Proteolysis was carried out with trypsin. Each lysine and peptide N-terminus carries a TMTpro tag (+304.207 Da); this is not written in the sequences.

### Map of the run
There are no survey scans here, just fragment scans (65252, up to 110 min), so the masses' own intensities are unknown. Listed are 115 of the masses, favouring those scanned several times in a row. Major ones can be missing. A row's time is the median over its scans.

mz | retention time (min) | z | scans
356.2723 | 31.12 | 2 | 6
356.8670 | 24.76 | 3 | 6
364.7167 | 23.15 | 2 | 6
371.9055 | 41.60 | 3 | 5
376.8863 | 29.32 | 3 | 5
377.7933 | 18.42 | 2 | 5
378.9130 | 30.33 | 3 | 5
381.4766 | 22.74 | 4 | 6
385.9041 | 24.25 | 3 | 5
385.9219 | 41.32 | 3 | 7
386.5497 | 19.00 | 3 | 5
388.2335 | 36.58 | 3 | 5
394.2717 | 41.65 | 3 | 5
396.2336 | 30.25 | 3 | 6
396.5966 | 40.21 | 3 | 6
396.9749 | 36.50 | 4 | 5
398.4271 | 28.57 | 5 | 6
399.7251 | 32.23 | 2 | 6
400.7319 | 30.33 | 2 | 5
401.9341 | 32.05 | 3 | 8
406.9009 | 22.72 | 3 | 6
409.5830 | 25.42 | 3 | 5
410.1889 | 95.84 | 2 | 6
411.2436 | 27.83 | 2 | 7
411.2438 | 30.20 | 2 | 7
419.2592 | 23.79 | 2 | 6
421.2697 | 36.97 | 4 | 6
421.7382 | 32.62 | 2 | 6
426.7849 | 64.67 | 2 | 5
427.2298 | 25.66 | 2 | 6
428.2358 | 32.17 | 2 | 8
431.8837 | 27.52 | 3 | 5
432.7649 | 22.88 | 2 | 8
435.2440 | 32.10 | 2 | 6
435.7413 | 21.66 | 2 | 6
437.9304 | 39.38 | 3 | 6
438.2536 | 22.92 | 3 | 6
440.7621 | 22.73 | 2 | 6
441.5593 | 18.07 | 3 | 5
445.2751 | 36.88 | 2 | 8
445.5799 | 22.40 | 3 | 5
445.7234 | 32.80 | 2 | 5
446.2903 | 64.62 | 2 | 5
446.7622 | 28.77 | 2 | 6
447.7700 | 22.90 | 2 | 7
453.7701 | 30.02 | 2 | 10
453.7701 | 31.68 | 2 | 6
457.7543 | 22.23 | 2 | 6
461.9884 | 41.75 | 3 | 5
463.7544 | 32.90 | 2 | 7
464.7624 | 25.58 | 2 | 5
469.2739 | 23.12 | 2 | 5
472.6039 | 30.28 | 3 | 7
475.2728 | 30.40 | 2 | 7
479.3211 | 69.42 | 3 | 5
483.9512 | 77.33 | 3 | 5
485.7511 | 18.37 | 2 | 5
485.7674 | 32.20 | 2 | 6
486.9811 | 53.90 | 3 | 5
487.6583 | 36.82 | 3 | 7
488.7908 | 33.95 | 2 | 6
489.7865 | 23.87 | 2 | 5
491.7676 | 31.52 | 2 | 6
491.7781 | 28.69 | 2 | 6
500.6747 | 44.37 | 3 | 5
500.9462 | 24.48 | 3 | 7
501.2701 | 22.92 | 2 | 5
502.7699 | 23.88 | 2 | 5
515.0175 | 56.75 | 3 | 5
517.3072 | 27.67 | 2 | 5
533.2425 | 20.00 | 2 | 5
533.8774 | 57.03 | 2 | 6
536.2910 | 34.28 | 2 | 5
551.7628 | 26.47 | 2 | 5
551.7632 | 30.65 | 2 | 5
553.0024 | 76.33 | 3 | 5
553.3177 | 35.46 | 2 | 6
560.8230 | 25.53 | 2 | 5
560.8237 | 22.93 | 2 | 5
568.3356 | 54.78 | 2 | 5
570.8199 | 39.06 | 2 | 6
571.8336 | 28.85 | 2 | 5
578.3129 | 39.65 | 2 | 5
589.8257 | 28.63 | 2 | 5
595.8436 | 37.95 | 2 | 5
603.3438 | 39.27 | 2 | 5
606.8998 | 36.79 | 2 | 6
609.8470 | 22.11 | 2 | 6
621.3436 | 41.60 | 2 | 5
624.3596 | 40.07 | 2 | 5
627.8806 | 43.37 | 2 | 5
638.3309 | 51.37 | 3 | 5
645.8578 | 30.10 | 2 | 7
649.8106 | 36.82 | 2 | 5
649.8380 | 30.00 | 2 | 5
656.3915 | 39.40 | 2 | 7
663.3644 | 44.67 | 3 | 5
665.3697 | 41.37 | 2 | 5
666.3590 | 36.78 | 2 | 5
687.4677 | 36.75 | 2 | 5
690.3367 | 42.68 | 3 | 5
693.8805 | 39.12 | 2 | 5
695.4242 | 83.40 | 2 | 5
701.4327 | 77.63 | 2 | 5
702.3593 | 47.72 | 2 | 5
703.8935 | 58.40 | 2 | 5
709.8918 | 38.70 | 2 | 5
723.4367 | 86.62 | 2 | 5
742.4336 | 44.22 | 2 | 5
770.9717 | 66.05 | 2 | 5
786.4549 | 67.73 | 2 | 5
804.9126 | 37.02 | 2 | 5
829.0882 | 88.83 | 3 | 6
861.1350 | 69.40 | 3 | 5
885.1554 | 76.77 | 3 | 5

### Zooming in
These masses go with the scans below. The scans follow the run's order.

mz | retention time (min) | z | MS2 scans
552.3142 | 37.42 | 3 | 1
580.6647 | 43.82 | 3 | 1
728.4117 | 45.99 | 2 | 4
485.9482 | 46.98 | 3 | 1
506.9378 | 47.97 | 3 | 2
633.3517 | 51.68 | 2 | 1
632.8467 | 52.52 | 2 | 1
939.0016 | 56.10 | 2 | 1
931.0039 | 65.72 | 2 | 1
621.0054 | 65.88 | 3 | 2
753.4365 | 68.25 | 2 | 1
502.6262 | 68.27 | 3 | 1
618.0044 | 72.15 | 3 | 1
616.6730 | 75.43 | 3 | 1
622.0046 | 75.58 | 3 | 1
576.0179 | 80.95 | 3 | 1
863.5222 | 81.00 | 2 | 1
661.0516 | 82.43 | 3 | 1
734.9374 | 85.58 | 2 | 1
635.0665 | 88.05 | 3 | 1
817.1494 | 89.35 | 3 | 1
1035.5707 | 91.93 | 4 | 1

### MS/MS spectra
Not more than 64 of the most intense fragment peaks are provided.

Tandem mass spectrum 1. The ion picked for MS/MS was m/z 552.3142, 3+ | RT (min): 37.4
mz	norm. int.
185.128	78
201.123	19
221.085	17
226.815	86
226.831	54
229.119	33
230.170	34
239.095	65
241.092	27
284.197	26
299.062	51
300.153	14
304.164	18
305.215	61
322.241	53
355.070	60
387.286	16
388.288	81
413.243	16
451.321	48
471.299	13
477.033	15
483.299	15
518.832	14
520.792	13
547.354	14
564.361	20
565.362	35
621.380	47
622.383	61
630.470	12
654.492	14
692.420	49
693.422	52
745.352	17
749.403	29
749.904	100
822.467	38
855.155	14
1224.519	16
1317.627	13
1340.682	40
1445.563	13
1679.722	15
Marked peaks: no assignments
What it could be: no peptide assigned

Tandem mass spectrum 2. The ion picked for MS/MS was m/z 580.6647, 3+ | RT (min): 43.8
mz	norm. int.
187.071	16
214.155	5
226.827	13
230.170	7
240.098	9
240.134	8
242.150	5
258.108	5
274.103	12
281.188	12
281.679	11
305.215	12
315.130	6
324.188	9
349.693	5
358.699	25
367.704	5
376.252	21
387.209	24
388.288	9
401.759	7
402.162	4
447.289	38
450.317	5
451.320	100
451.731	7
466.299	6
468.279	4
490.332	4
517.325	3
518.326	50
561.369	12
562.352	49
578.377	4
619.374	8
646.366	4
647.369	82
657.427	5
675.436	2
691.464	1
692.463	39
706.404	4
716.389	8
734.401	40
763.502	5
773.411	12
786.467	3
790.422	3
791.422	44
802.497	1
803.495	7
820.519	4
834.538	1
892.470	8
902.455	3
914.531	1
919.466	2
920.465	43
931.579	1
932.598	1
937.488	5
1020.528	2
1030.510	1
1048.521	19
Marked peaks: 451.320 is y1 +K, 692.463 is y3 +LQ, 820.519 is y4 +Q, 376.252 is b1 +A, 447.289 is b2 +A, 518.326 is b3 +A, 647.369 is b4 +E, 734.401 is b5 +S, 791.422 is b6 +G, 920.465 is b7 +E, 1048.521 is b8 +Q, 561.369 is y2-H2O, 562.352 is y2-NH3, 281.679 is y2-NH3(2+), 675.436 is y3-NH3, 803.495 is y4-NH3, 716.389 is b5-H2O, 773.411 is b6-H2O, 902.455 is b7-H2O, 1030.510 is b8-H2O, 490.332 is a3, 619.374 is a4, 706.404 is a5, 892.470 is a7, 1020.528 is a8, 187.071 is GE internal, 214.155 is QL-CO internal, 240.098 is EQ-H2O internal, 242.150 is QL internal, 258.108 is EQ internal, 274.103 is ESG internal, 315.130 is GEQ internal, 402.162 is SGEQ internal, 305.215 is tag ion
What it could be: {"AAAESGEQLQK": "confident, 99%"}

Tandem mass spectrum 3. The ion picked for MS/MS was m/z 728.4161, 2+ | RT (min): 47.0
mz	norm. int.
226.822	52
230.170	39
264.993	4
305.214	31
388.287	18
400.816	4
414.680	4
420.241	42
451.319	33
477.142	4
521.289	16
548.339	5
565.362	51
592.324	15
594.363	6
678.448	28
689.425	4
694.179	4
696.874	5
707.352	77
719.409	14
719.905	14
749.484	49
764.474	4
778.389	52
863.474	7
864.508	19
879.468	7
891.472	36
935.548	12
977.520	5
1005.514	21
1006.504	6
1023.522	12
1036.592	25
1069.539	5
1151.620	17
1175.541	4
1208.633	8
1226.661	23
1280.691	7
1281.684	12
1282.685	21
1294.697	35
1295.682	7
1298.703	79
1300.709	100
Marked peaks: 451.319 is y1 +K, 565.362 is y2 +N, 678.448 is y3 +L, 749.484 is y4 +A, 864.508 is y5 +D, 935.548 is y6 +A, 1036.592 is y7 +T, 420.241 is b1 +D, 521.289 is b2 +T, 592.324 is b3 +A, 707.352 is b4 +D, 778.389 is b5 +A, 891.472 is b6 +L, 1005.514 is b7 +N, 548.339 is y2-NH3, 863.474 is a6, 977.520 is a7, 719.409 is prec-H2O(2+), 719.905 is prec-NH3(2+), 305.214 is tag ion
What it could be: {"DTADALNK": "confident, 99%"}

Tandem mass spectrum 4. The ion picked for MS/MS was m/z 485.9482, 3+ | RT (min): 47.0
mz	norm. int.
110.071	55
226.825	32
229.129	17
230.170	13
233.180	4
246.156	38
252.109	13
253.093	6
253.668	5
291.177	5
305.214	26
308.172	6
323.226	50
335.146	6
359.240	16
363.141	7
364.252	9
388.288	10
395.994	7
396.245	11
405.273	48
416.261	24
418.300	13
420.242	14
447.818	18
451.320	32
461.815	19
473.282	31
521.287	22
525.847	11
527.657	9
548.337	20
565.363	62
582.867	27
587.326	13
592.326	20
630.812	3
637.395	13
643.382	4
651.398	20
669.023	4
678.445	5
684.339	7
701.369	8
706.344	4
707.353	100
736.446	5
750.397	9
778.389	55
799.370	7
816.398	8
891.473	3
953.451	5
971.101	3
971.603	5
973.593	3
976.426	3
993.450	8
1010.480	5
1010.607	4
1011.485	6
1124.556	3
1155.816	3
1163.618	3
Same neutral mass as scan 3, at another charge and at about the same time. The peaks in common include scan 3's b2, b3, b4, b5, b6, y1, y2 and y3.
Marked peaks: 451.320 is y1 +K, 565.363 is y2 +N, 678.445 is y3 +L, 420.242 is b1 +D, 521.287 is b2 +T, 592.326 is b3 +A, 707.353 is b4 +D, 778.389 is b5 +A, 891.473 is b6 +L, 548.337 is y2-NH3, 750.397 is a5, 305.214 is tag ion
What it could be: {"DTADALNK": "confident, 99%"}

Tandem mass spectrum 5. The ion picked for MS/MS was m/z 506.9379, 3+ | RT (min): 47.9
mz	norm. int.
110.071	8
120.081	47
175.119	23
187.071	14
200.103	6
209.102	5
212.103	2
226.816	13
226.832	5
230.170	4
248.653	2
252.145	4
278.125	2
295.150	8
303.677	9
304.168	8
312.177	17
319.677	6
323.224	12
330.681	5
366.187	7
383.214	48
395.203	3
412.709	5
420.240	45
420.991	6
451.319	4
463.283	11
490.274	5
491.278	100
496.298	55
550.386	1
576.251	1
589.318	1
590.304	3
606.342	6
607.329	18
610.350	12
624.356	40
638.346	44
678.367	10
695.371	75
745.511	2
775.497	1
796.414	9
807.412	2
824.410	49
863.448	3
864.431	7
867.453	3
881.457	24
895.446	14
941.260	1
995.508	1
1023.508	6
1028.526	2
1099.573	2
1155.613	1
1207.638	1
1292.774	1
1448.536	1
Marked peaks: 175.119 is y1 +R, 312.177 is y2 +H, 383.214 is y3 +A, 496.298 is y4 +L, 248.653 is y4(2+), 624.356 is y5 +Q, 881.457 is y8 +GEA, 1028.526 is y9 +F, 420.240 is b1 +D, 491.278 is b2 +A, 638.346 is b3 +F, 695.371 is b4 +G, 824.410 is b5 +E, 895.446 is b6 +A, 1023.508 is b7 +Q, 295.150 is y2-NH3, 366.187 is y3-NH3, 607.329 is y5-NH3, 304.168 is y5-NH3(2+), 678.367 is y6-NH3, 807.412 is y7-NH3, 863.448 is y8-H2O, 864.431 is y8-NH3, 463.283 is a2, 610.350 is a3, 796.414 is a5, 867.453 is a6, 995.508 is a7, 187.071 is GE internal, 200.103 is AQ internal, 209.102 is AH internal, 110.071 is imm H, 120.081 is imm F
What it could be: {"DAFGEAQLAHR": "confident, 99%"}

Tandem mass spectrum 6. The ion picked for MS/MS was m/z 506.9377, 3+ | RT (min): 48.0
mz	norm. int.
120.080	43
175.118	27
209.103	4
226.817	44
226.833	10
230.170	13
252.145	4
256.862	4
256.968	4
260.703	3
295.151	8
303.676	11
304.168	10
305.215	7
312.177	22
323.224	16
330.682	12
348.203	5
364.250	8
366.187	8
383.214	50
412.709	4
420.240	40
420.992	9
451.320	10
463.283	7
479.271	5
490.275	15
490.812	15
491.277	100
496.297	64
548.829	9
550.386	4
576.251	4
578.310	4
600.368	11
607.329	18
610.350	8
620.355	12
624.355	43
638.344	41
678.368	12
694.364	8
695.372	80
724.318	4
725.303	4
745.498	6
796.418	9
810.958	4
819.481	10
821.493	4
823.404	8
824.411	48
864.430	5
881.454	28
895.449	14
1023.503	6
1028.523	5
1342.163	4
The same precursor as scan 5 and at about the same time. The peaks in common include scan 5's b7, y1, y2, y3, y4, y5, y8 and y9.
Marked peaks: 175.118 is y1 +R, 312.177 is y2 +H, 383.214 is y3 +A, 496.297 is y4 +L, 624.355 is y5 +Q, 348.203 is y6(2+) +A, 881.454 is y8 +GE, 1028.523 is y9 +F, 420.240 is b1 +D, 491.277 is b2 +A, 638.344 is b3 +F, 695.372 is b4 +G, 824.411 is b5 +E, 895.449 is b6 +A, 1023.503 is b7 +Q, 295.151 is y2-NH3, 366.187 is y3-NH3, 479.271 is y4-NH3, 607.329 is y5-NH3, 304.168 is y5-NH3(2+), 678.368 is y6-NH3, 864.430 is y8-NH3, 463.283 is a2, 610.350 is a3, 796.418 is a5, 209.103 is AH internal, 120.080 is imm F, 305.215 is tag ion
What it could be: {"DAFGEAQLAHR": "confident, 99%"}

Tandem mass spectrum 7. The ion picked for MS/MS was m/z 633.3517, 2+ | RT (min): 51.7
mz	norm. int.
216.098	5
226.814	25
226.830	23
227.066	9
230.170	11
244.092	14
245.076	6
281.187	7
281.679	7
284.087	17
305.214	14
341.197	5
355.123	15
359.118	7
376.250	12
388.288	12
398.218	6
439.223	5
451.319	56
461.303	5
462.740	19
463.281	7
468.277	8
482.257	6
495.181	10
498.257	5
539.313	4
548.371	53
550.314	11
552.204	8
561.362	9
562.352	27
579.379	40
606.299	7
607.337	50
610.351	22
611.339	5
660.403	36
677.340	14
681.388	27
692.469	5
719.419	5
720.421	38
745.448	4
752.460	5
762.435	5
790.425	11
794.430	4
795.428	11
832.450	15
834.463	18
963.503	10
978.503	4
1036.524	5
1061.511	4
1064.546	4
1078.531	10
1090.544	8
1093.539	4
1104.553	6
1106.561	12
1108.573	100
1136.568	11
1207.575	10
Marked peaks: 660.403 is y6, 832.450 is y8 +GD, 606.299 is b3 +EGD, 677.340 is b4 +A, 790.425 is b5 +L, 978.503 is b7 +ST, 463.281 is a2, 762.435 is a5, 305.214 is tag ion
What it could be: {"EGDALSTLR": "possible, 55%"}

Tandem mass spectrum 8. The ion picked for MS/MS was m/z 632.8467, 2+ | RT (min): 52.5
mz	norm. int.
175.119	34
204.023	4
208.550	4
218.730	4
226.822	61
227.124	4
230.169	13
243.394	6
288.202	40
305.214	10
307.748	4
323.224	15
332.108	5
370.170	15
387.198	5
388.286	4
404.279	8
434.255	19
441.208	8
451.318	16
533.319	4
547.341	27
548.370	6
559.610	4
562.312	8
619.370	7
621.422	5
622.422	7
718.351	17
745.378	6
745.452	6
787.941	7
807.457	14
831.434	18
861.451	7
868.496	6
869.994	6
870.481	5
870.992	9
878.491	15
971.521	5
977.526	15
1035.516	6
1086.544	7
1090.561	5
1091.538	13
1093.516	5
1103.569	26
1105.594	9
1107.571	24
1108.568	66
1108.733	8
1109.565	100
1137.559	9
Marked peaks: 175.119 is y1 +R, 387.198 is y3 +PD, 718.351 is y6 +PYA, 831.434 is y7 +L, 434.255 is b1 +E, 547.341 is b2 +L, 807.457 is b4 +PY, 878.491 is b5 +A, 370.170 is y3-NH3, 441.208 is y4-NH3, 305.214 is tag ion
What it could be: {"ELPYAPDR": "likely, 75%"}

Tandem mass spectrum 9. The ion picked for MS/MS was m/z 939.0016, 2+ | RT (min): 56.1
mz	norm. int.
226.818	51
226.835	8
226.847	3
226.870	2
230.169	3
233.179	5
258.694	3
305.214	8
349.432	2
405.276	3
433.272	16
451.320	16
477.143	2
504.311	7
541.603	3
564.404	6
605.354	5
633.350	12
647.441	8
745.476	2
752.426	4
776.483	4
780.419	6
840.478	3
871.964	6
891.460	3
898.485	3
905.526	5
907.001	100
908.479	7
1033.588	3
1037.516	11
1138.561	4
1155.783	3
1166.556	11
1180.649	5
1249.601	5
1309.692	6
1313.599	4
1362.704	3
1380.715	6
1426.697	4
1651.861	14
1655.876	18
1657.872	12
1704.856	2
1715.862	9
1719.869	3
Marked peaks: 451.320 is y1 +K, 564.404 is y2 +L, 840.478 is y4 +EM(+15.99), 433.272 is b1 +Q, 504.311 is b2 +A, 633.350 is b3 +E, 780.419 is b4 +F, 908.479 is b5 +Q, 1037.516 is b6 +E, 1166.556 is b7 +E, 1313.599 is b8 +M(+15.99), 1426.697 is b9 +L, 647.441 is y3-CH4SO, 776.483 is y4-CH4SO, 905.526 is y5-CH4SO, 1033.588 is y6-CH4SO, 1180.649 is y7-CH4SO, 1309.692 is y8-CH4SO, 891.460 is b5-NH3, 1249.601 is b8-CH4SO, 405.276 is a1, 605.354 is a3, 752.426 is a4, 1138.561 is a7, 907.001 is prec-CH4SO(2+), 305.214 is tag ion
What it could be: {"QAEFQEEM(+15.99)LK": "confident, 99%"}

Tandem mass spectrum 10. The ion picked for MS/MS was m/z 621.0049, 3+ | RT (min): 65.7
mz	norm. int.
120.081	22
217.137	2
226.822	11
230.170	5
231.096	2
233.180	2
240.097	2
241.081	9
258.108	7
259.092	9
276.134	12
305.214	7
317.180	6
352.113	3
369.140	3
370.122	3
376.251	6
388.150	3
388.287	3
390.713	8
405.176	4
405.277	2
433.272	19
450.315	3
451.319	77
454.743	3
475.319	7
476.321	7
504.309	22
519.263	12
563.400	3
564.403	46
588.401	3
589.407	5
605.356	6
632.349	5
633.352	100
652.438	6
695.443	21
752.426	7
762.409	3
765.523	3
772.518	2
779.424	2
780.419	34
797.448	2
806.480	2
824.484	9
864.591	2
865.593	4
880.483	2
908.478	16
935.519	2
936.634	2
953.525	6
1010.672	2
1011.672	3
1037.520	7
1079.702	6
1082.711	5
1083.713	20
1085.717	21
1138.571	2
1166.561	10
Relative to scan 9, the neutral mass is about 16.00 Da lighter. The peaks in common include that scan's b2, b3, b4, b5, b6, b7, y1 and y2. Moved by the same mass: that scan's y4 to 824.484.
Marked peaks: 451.319 is y1 +K, 564.403 is y2 +L, 695.443 is y3 +M, 824.484 is y4 +E, 953.525 is y5 +E, 433.272 is b1 +Q, 504.309 is b2 +A, 633.352 is b3 +E, 780.419 is b4 +F, 908.478 is b5 +Q, 1037.520 is b6 +E, 1166.561 is b7 +E, 806.480 is y4-H2O, 935.519 is y5-H2O, 762.409 is b4-H2O, 405.277 is a1, 605.356 is a3, 752.426 is a4, 880.483 is a5, 1138.571 is a7, 231.096 is EE-CO internal, 240.097 is QE-H2O internal, 241.081 is EE-H2O internal, 258.108 is QE internal, 259.092 is EE internal, 276.134 is FQ internal, 405.176 is EFQ internal, 120.081 is imm F, 305.214 is tag ion
What it could be: {"QAEFQEEMLK": "confident, 99%"}

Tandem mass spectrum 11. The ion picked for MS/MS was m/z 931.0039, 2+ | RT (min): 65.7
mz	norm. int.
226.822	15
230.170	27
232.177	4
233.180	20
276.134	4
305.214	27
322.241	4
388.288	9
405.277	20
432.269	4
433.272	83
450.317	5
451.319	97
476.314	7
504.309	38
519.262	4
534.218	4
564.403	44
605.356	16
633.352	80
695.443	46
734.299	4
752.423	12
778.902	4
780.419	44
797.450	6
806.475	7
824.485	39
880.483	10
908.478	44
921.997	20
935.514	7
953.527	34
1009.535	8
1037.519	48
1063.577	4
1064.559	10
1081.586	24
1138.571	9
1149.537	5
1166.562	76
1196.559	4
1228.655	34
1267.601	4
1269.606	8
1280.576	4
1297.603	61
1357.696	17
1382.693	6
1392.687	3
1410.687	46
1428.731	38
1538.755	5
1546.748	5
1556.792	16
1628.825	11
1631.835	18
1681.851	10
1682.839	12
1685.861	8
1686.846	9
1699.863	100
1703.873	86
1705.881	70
The same neutral mass as scan 10, in a different charge state and at about the same time. The peaks in common include scan 10's b5, b6, b7, y1, y2, y3, y4 and y5.
Marked peaks: 451.319 is y1 +K, 564.403 is y2 +L, 695.443 is y3 +M, 824.485 is y4 +E, 953.527 is y5 +E, 1081.586 is y6 +Q, 1228.655 is y7 +F, 1357.696 is y8 +E, 1428.731 is y9 +A, 433.272 is b1 +Q, 504.309 is b2 +A, 633.352 is b3 +E, 780.419 is b4 +F, 908.478 is b5 +Q, 1037.519 is b6 +E, 1166.562 is b7 +E, 1297.603 is b8 +M, 1410.687 is b9 +L, 806.475 is y4-H2O, 935.514 is y5-H2O, 1063.577 is y6-H2O, 1064.559 is y6-NH3, 1149.537 is b7-NH3, 1280.576 is b8-NH3, 1392.687 is b9-H2O, 405.277 is a1, 476.314 is a2, 605.356 is a3, 752.423 is a4, 880.483 is a5, 1138.571 is a7, 1269.606 is a8, 1382.693 is a9, 921.997 is prec-H2O(2+), 276.134 is FQ internal, 534.218 is EFQE internal, 305.214 is tag ion
What it could be: {"QAEFQEEMLK": "confident, 99%"}

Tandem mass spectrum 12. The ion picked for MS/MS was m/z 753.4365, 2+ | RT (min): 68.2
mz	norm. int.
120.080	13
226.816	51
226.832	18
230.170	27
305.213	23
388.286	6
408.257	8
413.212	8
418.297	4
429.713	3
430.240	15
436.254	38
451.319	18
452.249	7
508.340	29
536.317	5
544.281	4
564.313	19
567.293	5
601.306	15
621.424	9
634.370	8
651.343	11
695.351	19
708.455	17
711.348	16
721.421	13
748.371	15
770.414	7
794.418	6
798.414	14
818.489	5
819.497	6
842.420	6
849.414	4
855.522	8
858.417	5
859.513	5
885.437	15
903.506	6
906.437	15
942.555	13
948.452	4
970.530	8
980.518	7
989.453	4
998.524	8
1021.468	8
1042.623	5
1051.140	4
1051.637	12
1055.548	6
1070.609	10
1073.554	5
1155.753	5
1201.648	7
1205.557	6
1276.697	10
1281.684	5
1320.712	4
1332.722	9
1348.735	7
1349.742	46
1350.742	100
Marked peaks: 451.319 is y1 +K, 508.340 is y2 +G, 621.424 is y3 +L, 708.455 is y4 +S, 855.522 is y5 +F, 942.555 is y6 +S, 1070.609 is y7 +Q, 436.254 is b1 +M, 564.313 is b2 +Q, 651.343 is b3 +S, 798.414 is b4 +F, 885.437 is b5 +S, 998.524 is b6 +L, 1055.548 is b7 +G, 980.518 is b6-H2O, 408.257 is a1, 536.317 is a2, 770.414 is a4, 970.530 is a6, 120.080 is imm F, 305.213 is tag ion
What it could be: {"MQSFSLGK": "confident, 99%"}

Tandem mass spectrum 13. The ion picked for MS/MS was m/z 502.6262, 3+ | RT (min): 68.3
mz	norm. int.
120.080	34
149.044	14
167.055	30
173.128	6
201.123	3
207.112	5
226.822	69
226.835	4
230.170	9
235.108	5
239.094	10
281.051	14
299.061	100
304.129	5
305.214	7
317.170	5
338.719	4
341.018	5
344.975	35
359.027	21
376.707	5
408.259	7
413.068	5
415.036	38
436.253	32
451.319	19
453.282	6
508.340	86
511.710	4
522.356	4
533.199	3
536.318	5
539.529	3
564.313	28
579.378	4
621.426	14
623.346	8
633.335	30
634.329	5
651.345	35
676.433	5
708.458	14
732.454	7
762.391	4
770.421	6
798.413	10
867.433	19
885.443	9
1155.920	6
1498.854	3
The same neutral mass as scan 12, at another charge and at about the same time. Shared peaks include scan 12's b2, b3, b4, b5, y1, y2, y3 and y4.
Marked peaks: 451.319 is y1 +K, 508.340 is y2 +G, 621.426 is y3 +L, 708.458 is y4 +S, 436.253 is b1 +M, 564.313 is b2 +Q, 651.345 is b3 +S, 798.413 is b4 +F, 885.443 is b5 +S, 633.335 is b3-H2O, 867.433 is b5-H2O, 408.259 is a1, 536.318 is a2, 623.346 is a3, 770.421 is a4, 173.128 is SL-CO internal, 201.123 is SL internal, 207.112 is SF-CO internal, 235.108 is SF internal, 120.080 is imm F, 305.214 is tag ion
What it could be: {"MQSFSLGK": "confident, 99%"}

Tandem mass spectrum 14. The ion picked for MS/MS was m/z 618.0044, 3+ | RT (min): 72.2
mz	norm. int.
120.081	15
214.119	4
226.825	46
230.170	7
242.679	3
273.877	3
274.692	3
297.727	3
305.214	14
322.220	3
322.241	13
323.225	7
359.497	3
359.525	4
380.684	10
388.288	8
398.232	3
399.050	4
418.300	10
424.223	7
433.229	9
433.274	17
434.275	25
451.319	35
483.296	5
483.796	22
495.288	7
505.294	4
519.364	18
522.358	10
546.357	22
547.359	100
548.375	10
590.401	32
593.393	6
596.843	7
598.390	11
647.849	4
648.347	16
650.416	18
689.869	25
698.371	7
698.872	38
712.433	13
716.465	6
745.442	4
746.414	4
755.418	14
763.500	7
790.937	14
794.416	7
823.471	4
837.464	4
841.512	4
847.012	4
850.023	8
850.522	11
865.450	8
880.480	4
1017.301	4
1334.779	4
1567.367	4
Marked peaks: 451.319 is y1 +K, 598.390 is y2 +F, 712.433 is y3 +N, 495.288 is b1 +W(+3.99), 794.416 is b4 +GQN, 865.450 is b5 +A, 823.471 is y4-NH3, 120.081 is imm F, 305.214 is tag ion
What it could be: {"W(+3.99)GQNAFQNFK": "possible, 40%"}

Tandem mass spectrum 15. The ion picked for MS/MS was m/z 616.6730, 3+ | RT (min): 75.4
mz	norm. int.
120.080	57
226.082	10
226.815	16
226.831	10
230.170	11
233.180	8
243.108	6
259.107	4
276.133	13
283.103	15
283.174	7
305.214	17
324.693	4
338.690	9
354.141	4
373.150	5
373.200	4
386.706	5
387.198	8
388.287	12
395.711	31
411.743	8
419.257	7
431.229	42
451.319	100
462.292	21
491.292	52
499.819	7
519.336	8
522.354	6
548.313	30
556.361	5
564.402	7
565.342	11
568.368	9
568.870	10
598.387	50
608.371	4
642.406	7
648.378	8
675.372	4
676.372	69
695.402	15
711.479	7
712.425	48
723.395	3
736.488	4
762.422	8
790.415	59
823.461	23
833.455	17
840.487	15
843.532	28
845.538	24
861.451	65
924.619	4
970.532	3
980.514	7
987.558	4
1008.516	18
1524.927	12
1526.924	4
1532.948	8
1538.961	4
Marked peaks: 451.319 is y1 +K, 598.387 is y2 +F, 712.425 is y3 +N, 840.487 is y4 +Q, 987.558 is y5 +F, 491.292 is b1 +W, 548.313 is b2 +G, 676.372 is b3 +Q, 790.415 is b4 +N, 861.451 is b5 +A, 1008.516 is b6 +F, 695.402 is y3-NH3, 823.461 is y4-NH3, 970.532 is y5-NH3, 648.378 is a3, 762.422 is a4, 833.455 is a5, 243.108 is QN internal, 276.133 is FQ internal, 120.080 is imm F, 305.214 is tag ion
What it could be: {"WGQNAFQNFK": "confident, 99%"}

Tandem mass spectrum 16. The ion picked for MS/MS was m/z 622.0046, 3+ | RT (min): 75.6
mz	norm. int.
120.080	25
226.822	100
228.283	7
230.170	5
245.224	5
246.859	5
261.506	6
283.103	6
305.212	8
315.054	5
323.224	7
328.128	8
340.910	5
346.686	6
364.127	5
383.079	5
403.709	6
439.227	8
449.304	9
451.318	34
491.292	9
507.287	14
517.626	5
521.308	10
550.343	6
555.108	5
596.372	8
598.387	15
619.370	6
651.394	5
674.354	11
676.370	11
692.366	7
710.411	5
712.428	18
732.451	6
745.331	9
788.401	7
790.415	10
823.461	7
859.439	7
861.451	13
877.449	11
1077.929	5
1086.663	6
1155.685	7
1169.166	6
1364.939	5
Relative to scan 15, the neutral mass is about 15.99 Da heavier. The peaks in common include scan 15's y1, y2 and y3. Moved by the same mass: scan 15's b1 to 507.287, b3 to 692.366, b5 to 877.449.
Marked peaks: 451.318 is y1 +K, 598.387 is y2 +F, 712.428 is y3 +N, 507.287 is b1 +W(+15.99), 692.366 is b3 +GQ, 877.449 is b5 +NA, 823.461 is y4-NH3, 674.354 is b3-H2O, 788.401 is b4-H2O, 859.439 is b5-H2O, 120.080 is imm F, 305.212 is tag ion
What it could be: {"W(+15.99)GQNAFQNFK": "likely, 75%"}

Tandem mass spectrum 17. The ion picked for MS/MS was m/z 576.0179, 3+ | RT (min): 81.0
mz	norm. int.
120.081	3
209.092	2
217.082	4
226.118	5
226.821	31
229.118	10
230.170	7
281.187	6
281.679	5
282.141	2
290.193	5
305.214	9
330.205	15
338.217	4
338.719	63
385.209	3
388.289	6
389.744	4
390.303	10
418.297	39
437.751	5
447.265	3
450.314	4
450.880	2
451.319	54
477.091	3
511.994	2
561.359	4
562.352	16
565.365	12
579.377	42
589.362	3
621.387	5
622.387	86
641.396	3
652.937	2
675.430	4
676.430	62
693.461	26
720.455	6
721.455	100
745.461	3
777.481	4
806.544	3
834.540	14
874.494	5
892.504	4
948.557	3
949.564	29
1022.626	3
Marked peaks: 451.319 is y1 +K, 579.377 is y2 +Q, 290.193 is y2(2+), 676.430 is y3 +P, 338.719 is y3(2+), 777.481 is y4 +T, 892.504 is y5 +D, 418.297 is b1 +I, 565.365 is b2 +F, 622.387 is b3 +G, 721.455 is b4 +V, 834.540 is b5 +I, 949.564 is b6 +D, 562.352 is y2-NH3, 281.679 is y2-NH3(2+), 330.205 is y3-NH3(2+), 874.494 is y5-H2O, 437.751 is y5-H2O(2+), 390.303 is a1, 693.461 is a4, 806.544 is a5, 217.082 is DT internal, 226.118 is PQ internal, 229.118 is ID internal, 385.209 is GVID internal, 120.081 is imm F, 305.214 is tag ion
What it could be: {"IFGVIDTPQK": "confident, 99%"}

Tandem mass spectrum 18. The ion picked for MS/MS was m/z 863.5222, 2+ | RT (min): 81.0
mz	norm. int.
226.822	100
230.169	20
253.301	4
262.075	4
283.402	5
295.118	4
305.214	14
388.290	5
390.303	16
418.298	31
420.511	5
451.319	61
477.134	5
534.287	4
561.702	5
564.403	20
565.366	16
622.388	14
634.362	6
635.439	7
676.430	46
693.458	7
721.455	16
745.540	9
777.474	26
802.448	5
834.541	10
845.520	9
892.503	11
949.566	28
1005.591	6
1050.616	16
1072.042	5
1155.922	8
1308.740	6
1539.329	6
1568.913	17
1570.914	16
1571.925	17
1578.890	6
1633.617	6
The same neutral mass as scan 17, in a different charge state and at about the same time. Shared peaks include scan 17's b3, b4, b5, b6, y1, y3, y4 and y5.
Marked peaks: 451.319 is y1 +K, 676.430 is y3 +PQ, 777.474 is y4 +T, 892.503 is y5 +D, 1005.591 is y6 +I, 1308.740 is y9 +FGV, 418.298 is b1 +I, 565.366 is b2 +F, 622.388 is b3 +G, 721.455 is b4 +V, 834.541 is b5 +I, 949.566 is b6 +D, 1050.616 is b7 +T, 390.303 is a1, 693.458 is a4, 305.214 is tag ion
What it could be: {"IFGVIDTPQK": "confident, 99%"}

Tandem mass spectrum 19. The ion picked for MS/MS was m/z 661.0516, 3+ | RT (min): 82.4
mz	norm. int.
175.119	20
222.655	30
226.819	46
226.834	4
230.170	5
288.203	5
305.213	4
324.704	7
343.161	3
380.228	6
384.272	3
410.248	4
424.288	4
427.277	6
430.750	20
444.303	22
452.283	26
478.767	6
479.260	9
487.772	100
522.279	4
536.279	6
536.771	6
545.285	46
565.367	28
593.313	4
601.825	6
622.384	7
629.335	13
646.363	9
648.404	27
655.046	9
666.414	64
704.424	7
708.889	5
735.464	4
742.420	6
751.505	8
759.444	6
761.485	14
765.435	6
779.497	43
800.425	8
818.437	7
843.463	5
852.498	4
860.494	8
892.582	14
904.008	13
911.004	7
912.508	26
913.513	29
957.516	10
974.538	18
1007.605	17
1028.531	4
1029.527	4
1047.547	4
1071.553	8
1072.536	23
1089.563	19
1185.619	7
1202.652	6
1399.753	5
Marked peaks: 175.119 is y1 +R, 444.303 is y3 +IR, 222.655 is y3(2+), 646.363 is y5 +SD, 759.444 is y6 +L, 380.228 is y6(2+), 860.494 is y7 +T, 430.750 is y7(2+), 974.538 is y8 +N, 487.772 is y8(2+), 1089.563 is y9 +N(+0.98), 545.285 is y9(2+), 1202.652 is y10 +I, 601.825 is y10(2+), 708.889 is y12(2+) +TI, 765.435 is y13(2+) +I, 452.283 is b1 +F, 565.367 is b2 +I, 666.414 is b3 +T, 779.497 is b4 +I, 892.582 is b5 +I, 1007.605 is b6 +N(+0.98), 904.008 is b13(2+), 427.277 is y3-NH3, 629.335 is y5-NH3, 742.420 is y6-NH3, 843.463 is y7-NH3, 957.516 is y8-NH3, 478.767 is y8-H2O(2+), 479.260 is y8-NH3(2+), 1071.553 is y9-H2O, 1072.536 is y9-NH3, 536.279 is y9-H2O(2+), 536.771 is y9-NH3(2+), 1185.619 is y10-NH3, 593.313 is y10-NH3(2+), 1399.753 is y12-NH3, 648.404 is b3-H2O, 761.485 is b4-H2O, 424.288 is a1, 751.505 is a4, 655.046 is prec-H2O(3+), 343.161 is IN(+0.98)N internal, 305.213 is tag ion
What it could be: {"FITIIN(+0.98)NTLSDIRR": "confident, 99%"}

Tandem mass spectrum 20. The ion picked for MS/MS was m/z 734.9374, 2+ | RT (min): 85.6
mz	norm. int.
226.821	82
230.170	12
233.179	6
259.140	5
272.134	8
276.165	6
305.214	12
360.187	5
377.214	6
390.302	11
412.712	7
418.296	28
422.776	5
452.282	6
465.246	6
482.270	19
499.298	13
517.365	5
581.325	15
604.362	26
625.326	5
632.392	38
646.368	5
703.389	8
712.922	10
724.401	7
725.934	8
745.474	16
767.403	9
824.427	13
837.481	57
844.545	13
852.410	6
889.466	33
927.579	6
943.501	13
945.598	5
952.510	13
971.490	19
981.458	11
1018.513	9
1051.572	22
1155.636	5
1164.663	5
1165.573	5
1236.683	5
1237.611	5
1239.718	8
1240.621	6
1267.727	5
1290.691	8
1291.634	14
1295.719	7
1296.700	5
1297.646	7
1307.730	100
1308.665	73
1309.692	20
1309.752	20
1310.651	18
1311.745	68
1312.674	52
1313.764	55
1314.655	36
Marked peaks: 276.165 is y2 +TR, 377.214 is y3 +T, 625.326 is y5 +TF, 724.401 is y6 +V, 837.481 is y7 +I, 952.510 is y8 +D, 1051.572 is y9 +V, 418.296 is b1 +L, 517.365 is b2 +V, 632.392 is b3 +D, 745.474 is b4 +I, 844.545 is b5 +V, 945.598 is b6 +T, 259.140 is y2-NH3, 360.187 is y3-NH3, 927.579 is b6-H2O, 390.302 is a1, 725.934 is prec-H2O(2+), 305.214 is tag ion
What it could be: {"LVDIVTFTTR": "confident, 99%"}
Probable second peptide in the scan: FEWGFPLNR (2+), giving 499.298 is y4, 581.325 is b2, 646.368 is y5, 703.389 is y6, 767.403 is b3, 824.427 is b4, 889.466 is y7, 971.490 is b5, 1018.513 is y8

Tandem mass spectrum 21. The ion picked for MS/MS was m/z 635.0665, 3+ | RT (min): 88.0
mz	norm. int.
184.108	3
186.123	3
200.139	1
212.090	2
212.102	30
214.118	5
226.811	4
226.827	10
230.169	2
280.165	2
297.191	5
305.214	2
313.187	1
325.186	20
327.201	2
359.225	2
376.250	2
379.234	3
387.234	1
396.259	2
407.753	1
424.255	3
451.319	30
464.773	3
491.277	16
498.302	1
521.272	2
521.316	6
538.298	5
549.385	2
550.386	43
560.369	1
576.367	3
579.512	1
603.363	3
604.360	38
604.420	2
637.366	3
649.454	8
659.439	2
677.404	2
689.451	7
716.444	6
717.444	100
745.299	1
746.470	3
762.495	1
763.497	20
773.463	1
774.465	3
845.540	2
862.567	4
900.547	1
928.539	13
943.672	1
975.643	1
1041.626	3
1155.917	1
Marked peaks: 451.319 is y1 +K, 550.386 is y2 +V, 649.454 is y3 +V, 763.497 is y4 +N, 862.567 is y5 +V, 975.643 is y6 +L, 376.250 is b1 +A, 491.277 is b2 +D, 604.360 is b3 +L, 717.444 is b4 +I, 928.539 is b6 +PN, 1041.626 is b7 +L, 746.470 is y4-NH3, 845.540 is y5-NH3, 576.367 is a3, 689.451 is a4, 900.547 is a6, 184.108 is PN-CO internal, 186.123 is VN-CO internal, 212.102 is PN internal, 214.118 is VN internal, 313.187 is VNV internal, 325.186 is IPN internal, 327.201 is NLV internal, 424.255 is PNLV internal, 538.298 is PNLVN internal, 637.366 is PNLVNV internal, 305.214 is tag ion
What it could be: {"ADLIPNLVNVVK": "confident, 99%"}

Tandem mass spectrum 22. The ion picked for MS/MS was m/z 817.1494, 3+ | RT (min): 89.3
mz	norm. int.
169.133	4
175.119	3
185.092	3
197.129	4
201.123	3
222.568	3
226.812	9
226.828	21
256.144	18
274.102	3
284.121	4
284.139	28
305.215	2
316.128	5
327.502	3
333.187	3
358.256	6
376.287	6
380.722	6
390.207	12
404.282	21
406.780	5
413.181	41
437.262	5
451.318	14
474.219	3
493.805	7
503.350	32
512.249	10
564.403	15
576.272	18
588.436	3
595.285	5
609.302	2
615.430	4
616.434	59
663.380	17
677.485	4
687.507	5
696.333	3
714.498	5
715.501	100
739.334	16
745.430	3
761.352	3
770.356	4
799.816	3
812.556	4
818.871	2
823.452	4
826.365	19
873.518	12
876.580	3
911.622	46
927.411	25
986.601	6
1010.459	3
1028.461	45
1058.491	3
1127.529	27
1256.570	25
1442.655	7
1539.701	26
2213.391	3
Marked peaks: 451.318 is y1 +K, 564.403 is y2 +L, 677.485 is y3 +L, 876.580 is y5 +AQ, 663.380 is b3 +MNL, 873.518 is b5 +PI, 986.601 is b6 +L, 305.215 is tag ion
What it could be: {"MNLPILSSADVQAQLLK": "probable, 90%"}
Probable second peptide in the scan: VVLVPVPWEVTTSYGEGASR (3+), giving 175.119 is y1, 333.187 is y3, 390.207 is y4, 503.350 is b2, 576.272 is y6, 616.434 is b3, 715.501 is b4, 739.334 is y7, 812.556 is b5, 826.365 is y8, 911.622 is b6, 927.411 is y9, 1028.461 is y10, 1127.529 is y11, 1256.570 is y12, 1442.655 is y13, 1539.701 is y14

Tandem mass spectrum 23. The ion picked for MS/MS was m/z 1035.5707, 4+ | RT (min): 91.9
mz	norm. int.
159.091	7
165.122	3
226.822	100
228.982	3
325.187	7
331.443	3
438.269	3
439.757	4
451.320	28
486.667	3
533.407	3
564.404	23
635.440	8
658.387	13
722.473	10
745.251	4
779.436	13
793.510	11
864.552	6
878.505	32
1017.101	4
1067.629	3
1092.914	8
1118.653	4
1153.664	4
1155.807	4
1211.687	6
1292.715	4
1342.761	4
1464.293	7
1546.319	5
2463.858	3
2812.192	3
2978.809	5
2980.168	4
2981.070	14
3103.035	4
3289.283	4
Marked peaks: 451.320 is y1 +K, 564.404 is y2 +I, 635.440 is y3 +A, 722.473 is y4 +S, 793.510 is y5 +A, 864.552 is y6 +A, 779.436 is b5, 878.505 is b6 +V, 1017.101 is b14(2+), 1067.629 is b15(2+) +T, 1153.664 is b17(2+) +TA, 1292.715 is b19(2+) +DY, 325.187 is PLN internal, 438.269 is PLNI internal, 159.091 is imm W
What it could be: {"GQFAAVPLNILGDKTTADYVDAGYWAASAIK": "probable, 90%"}

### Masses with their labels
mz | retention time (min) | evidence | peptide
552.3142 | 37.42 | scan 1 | unknown
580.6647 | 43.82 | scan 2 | AAAESGEQLQK
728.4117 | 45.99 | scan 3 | DTADALNK
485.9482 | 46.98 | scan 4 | DTADALNK
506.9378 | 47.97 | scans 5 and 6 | DAFGEAQLAHR
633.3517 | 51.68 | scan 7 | EGDALSTLR (uncertain)
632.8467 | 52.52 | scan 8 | ELPYAPDR (uncertain)
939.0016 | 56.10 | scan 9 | QAEFQEEM(+15.99)LK
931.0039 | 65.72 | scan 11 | QAEFQEEMLK
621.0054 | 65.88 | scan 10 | QAEFQEEMLK
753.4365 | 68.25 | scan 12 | MQSFSLGK
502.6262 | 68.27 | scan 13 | MQSFSLGK
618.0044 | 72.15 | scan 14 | W(+3.99)GQNAFQNFK (only a guess)
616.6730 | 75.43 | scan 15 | WGQNAFQNFK
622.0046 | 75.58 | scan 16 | W(+15.99)GQNAFQNFK (uncertain)
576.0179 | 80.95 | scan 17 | IFGVIDTPQK
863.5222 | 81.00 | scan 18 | IFGVIDTPQK
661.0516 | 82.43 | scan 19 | FITIIN(+0.98)NTLSDIRR
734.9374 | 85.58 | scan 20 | LVDIVTFTTR
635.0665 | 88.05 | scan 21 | ADLIPNLVNVVK
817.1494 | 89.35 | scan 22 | MNLPILSSADVQAQLLK
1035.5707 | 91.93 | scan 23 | GQFAAVPLNILGDKTTADYVDAGYWAASAIK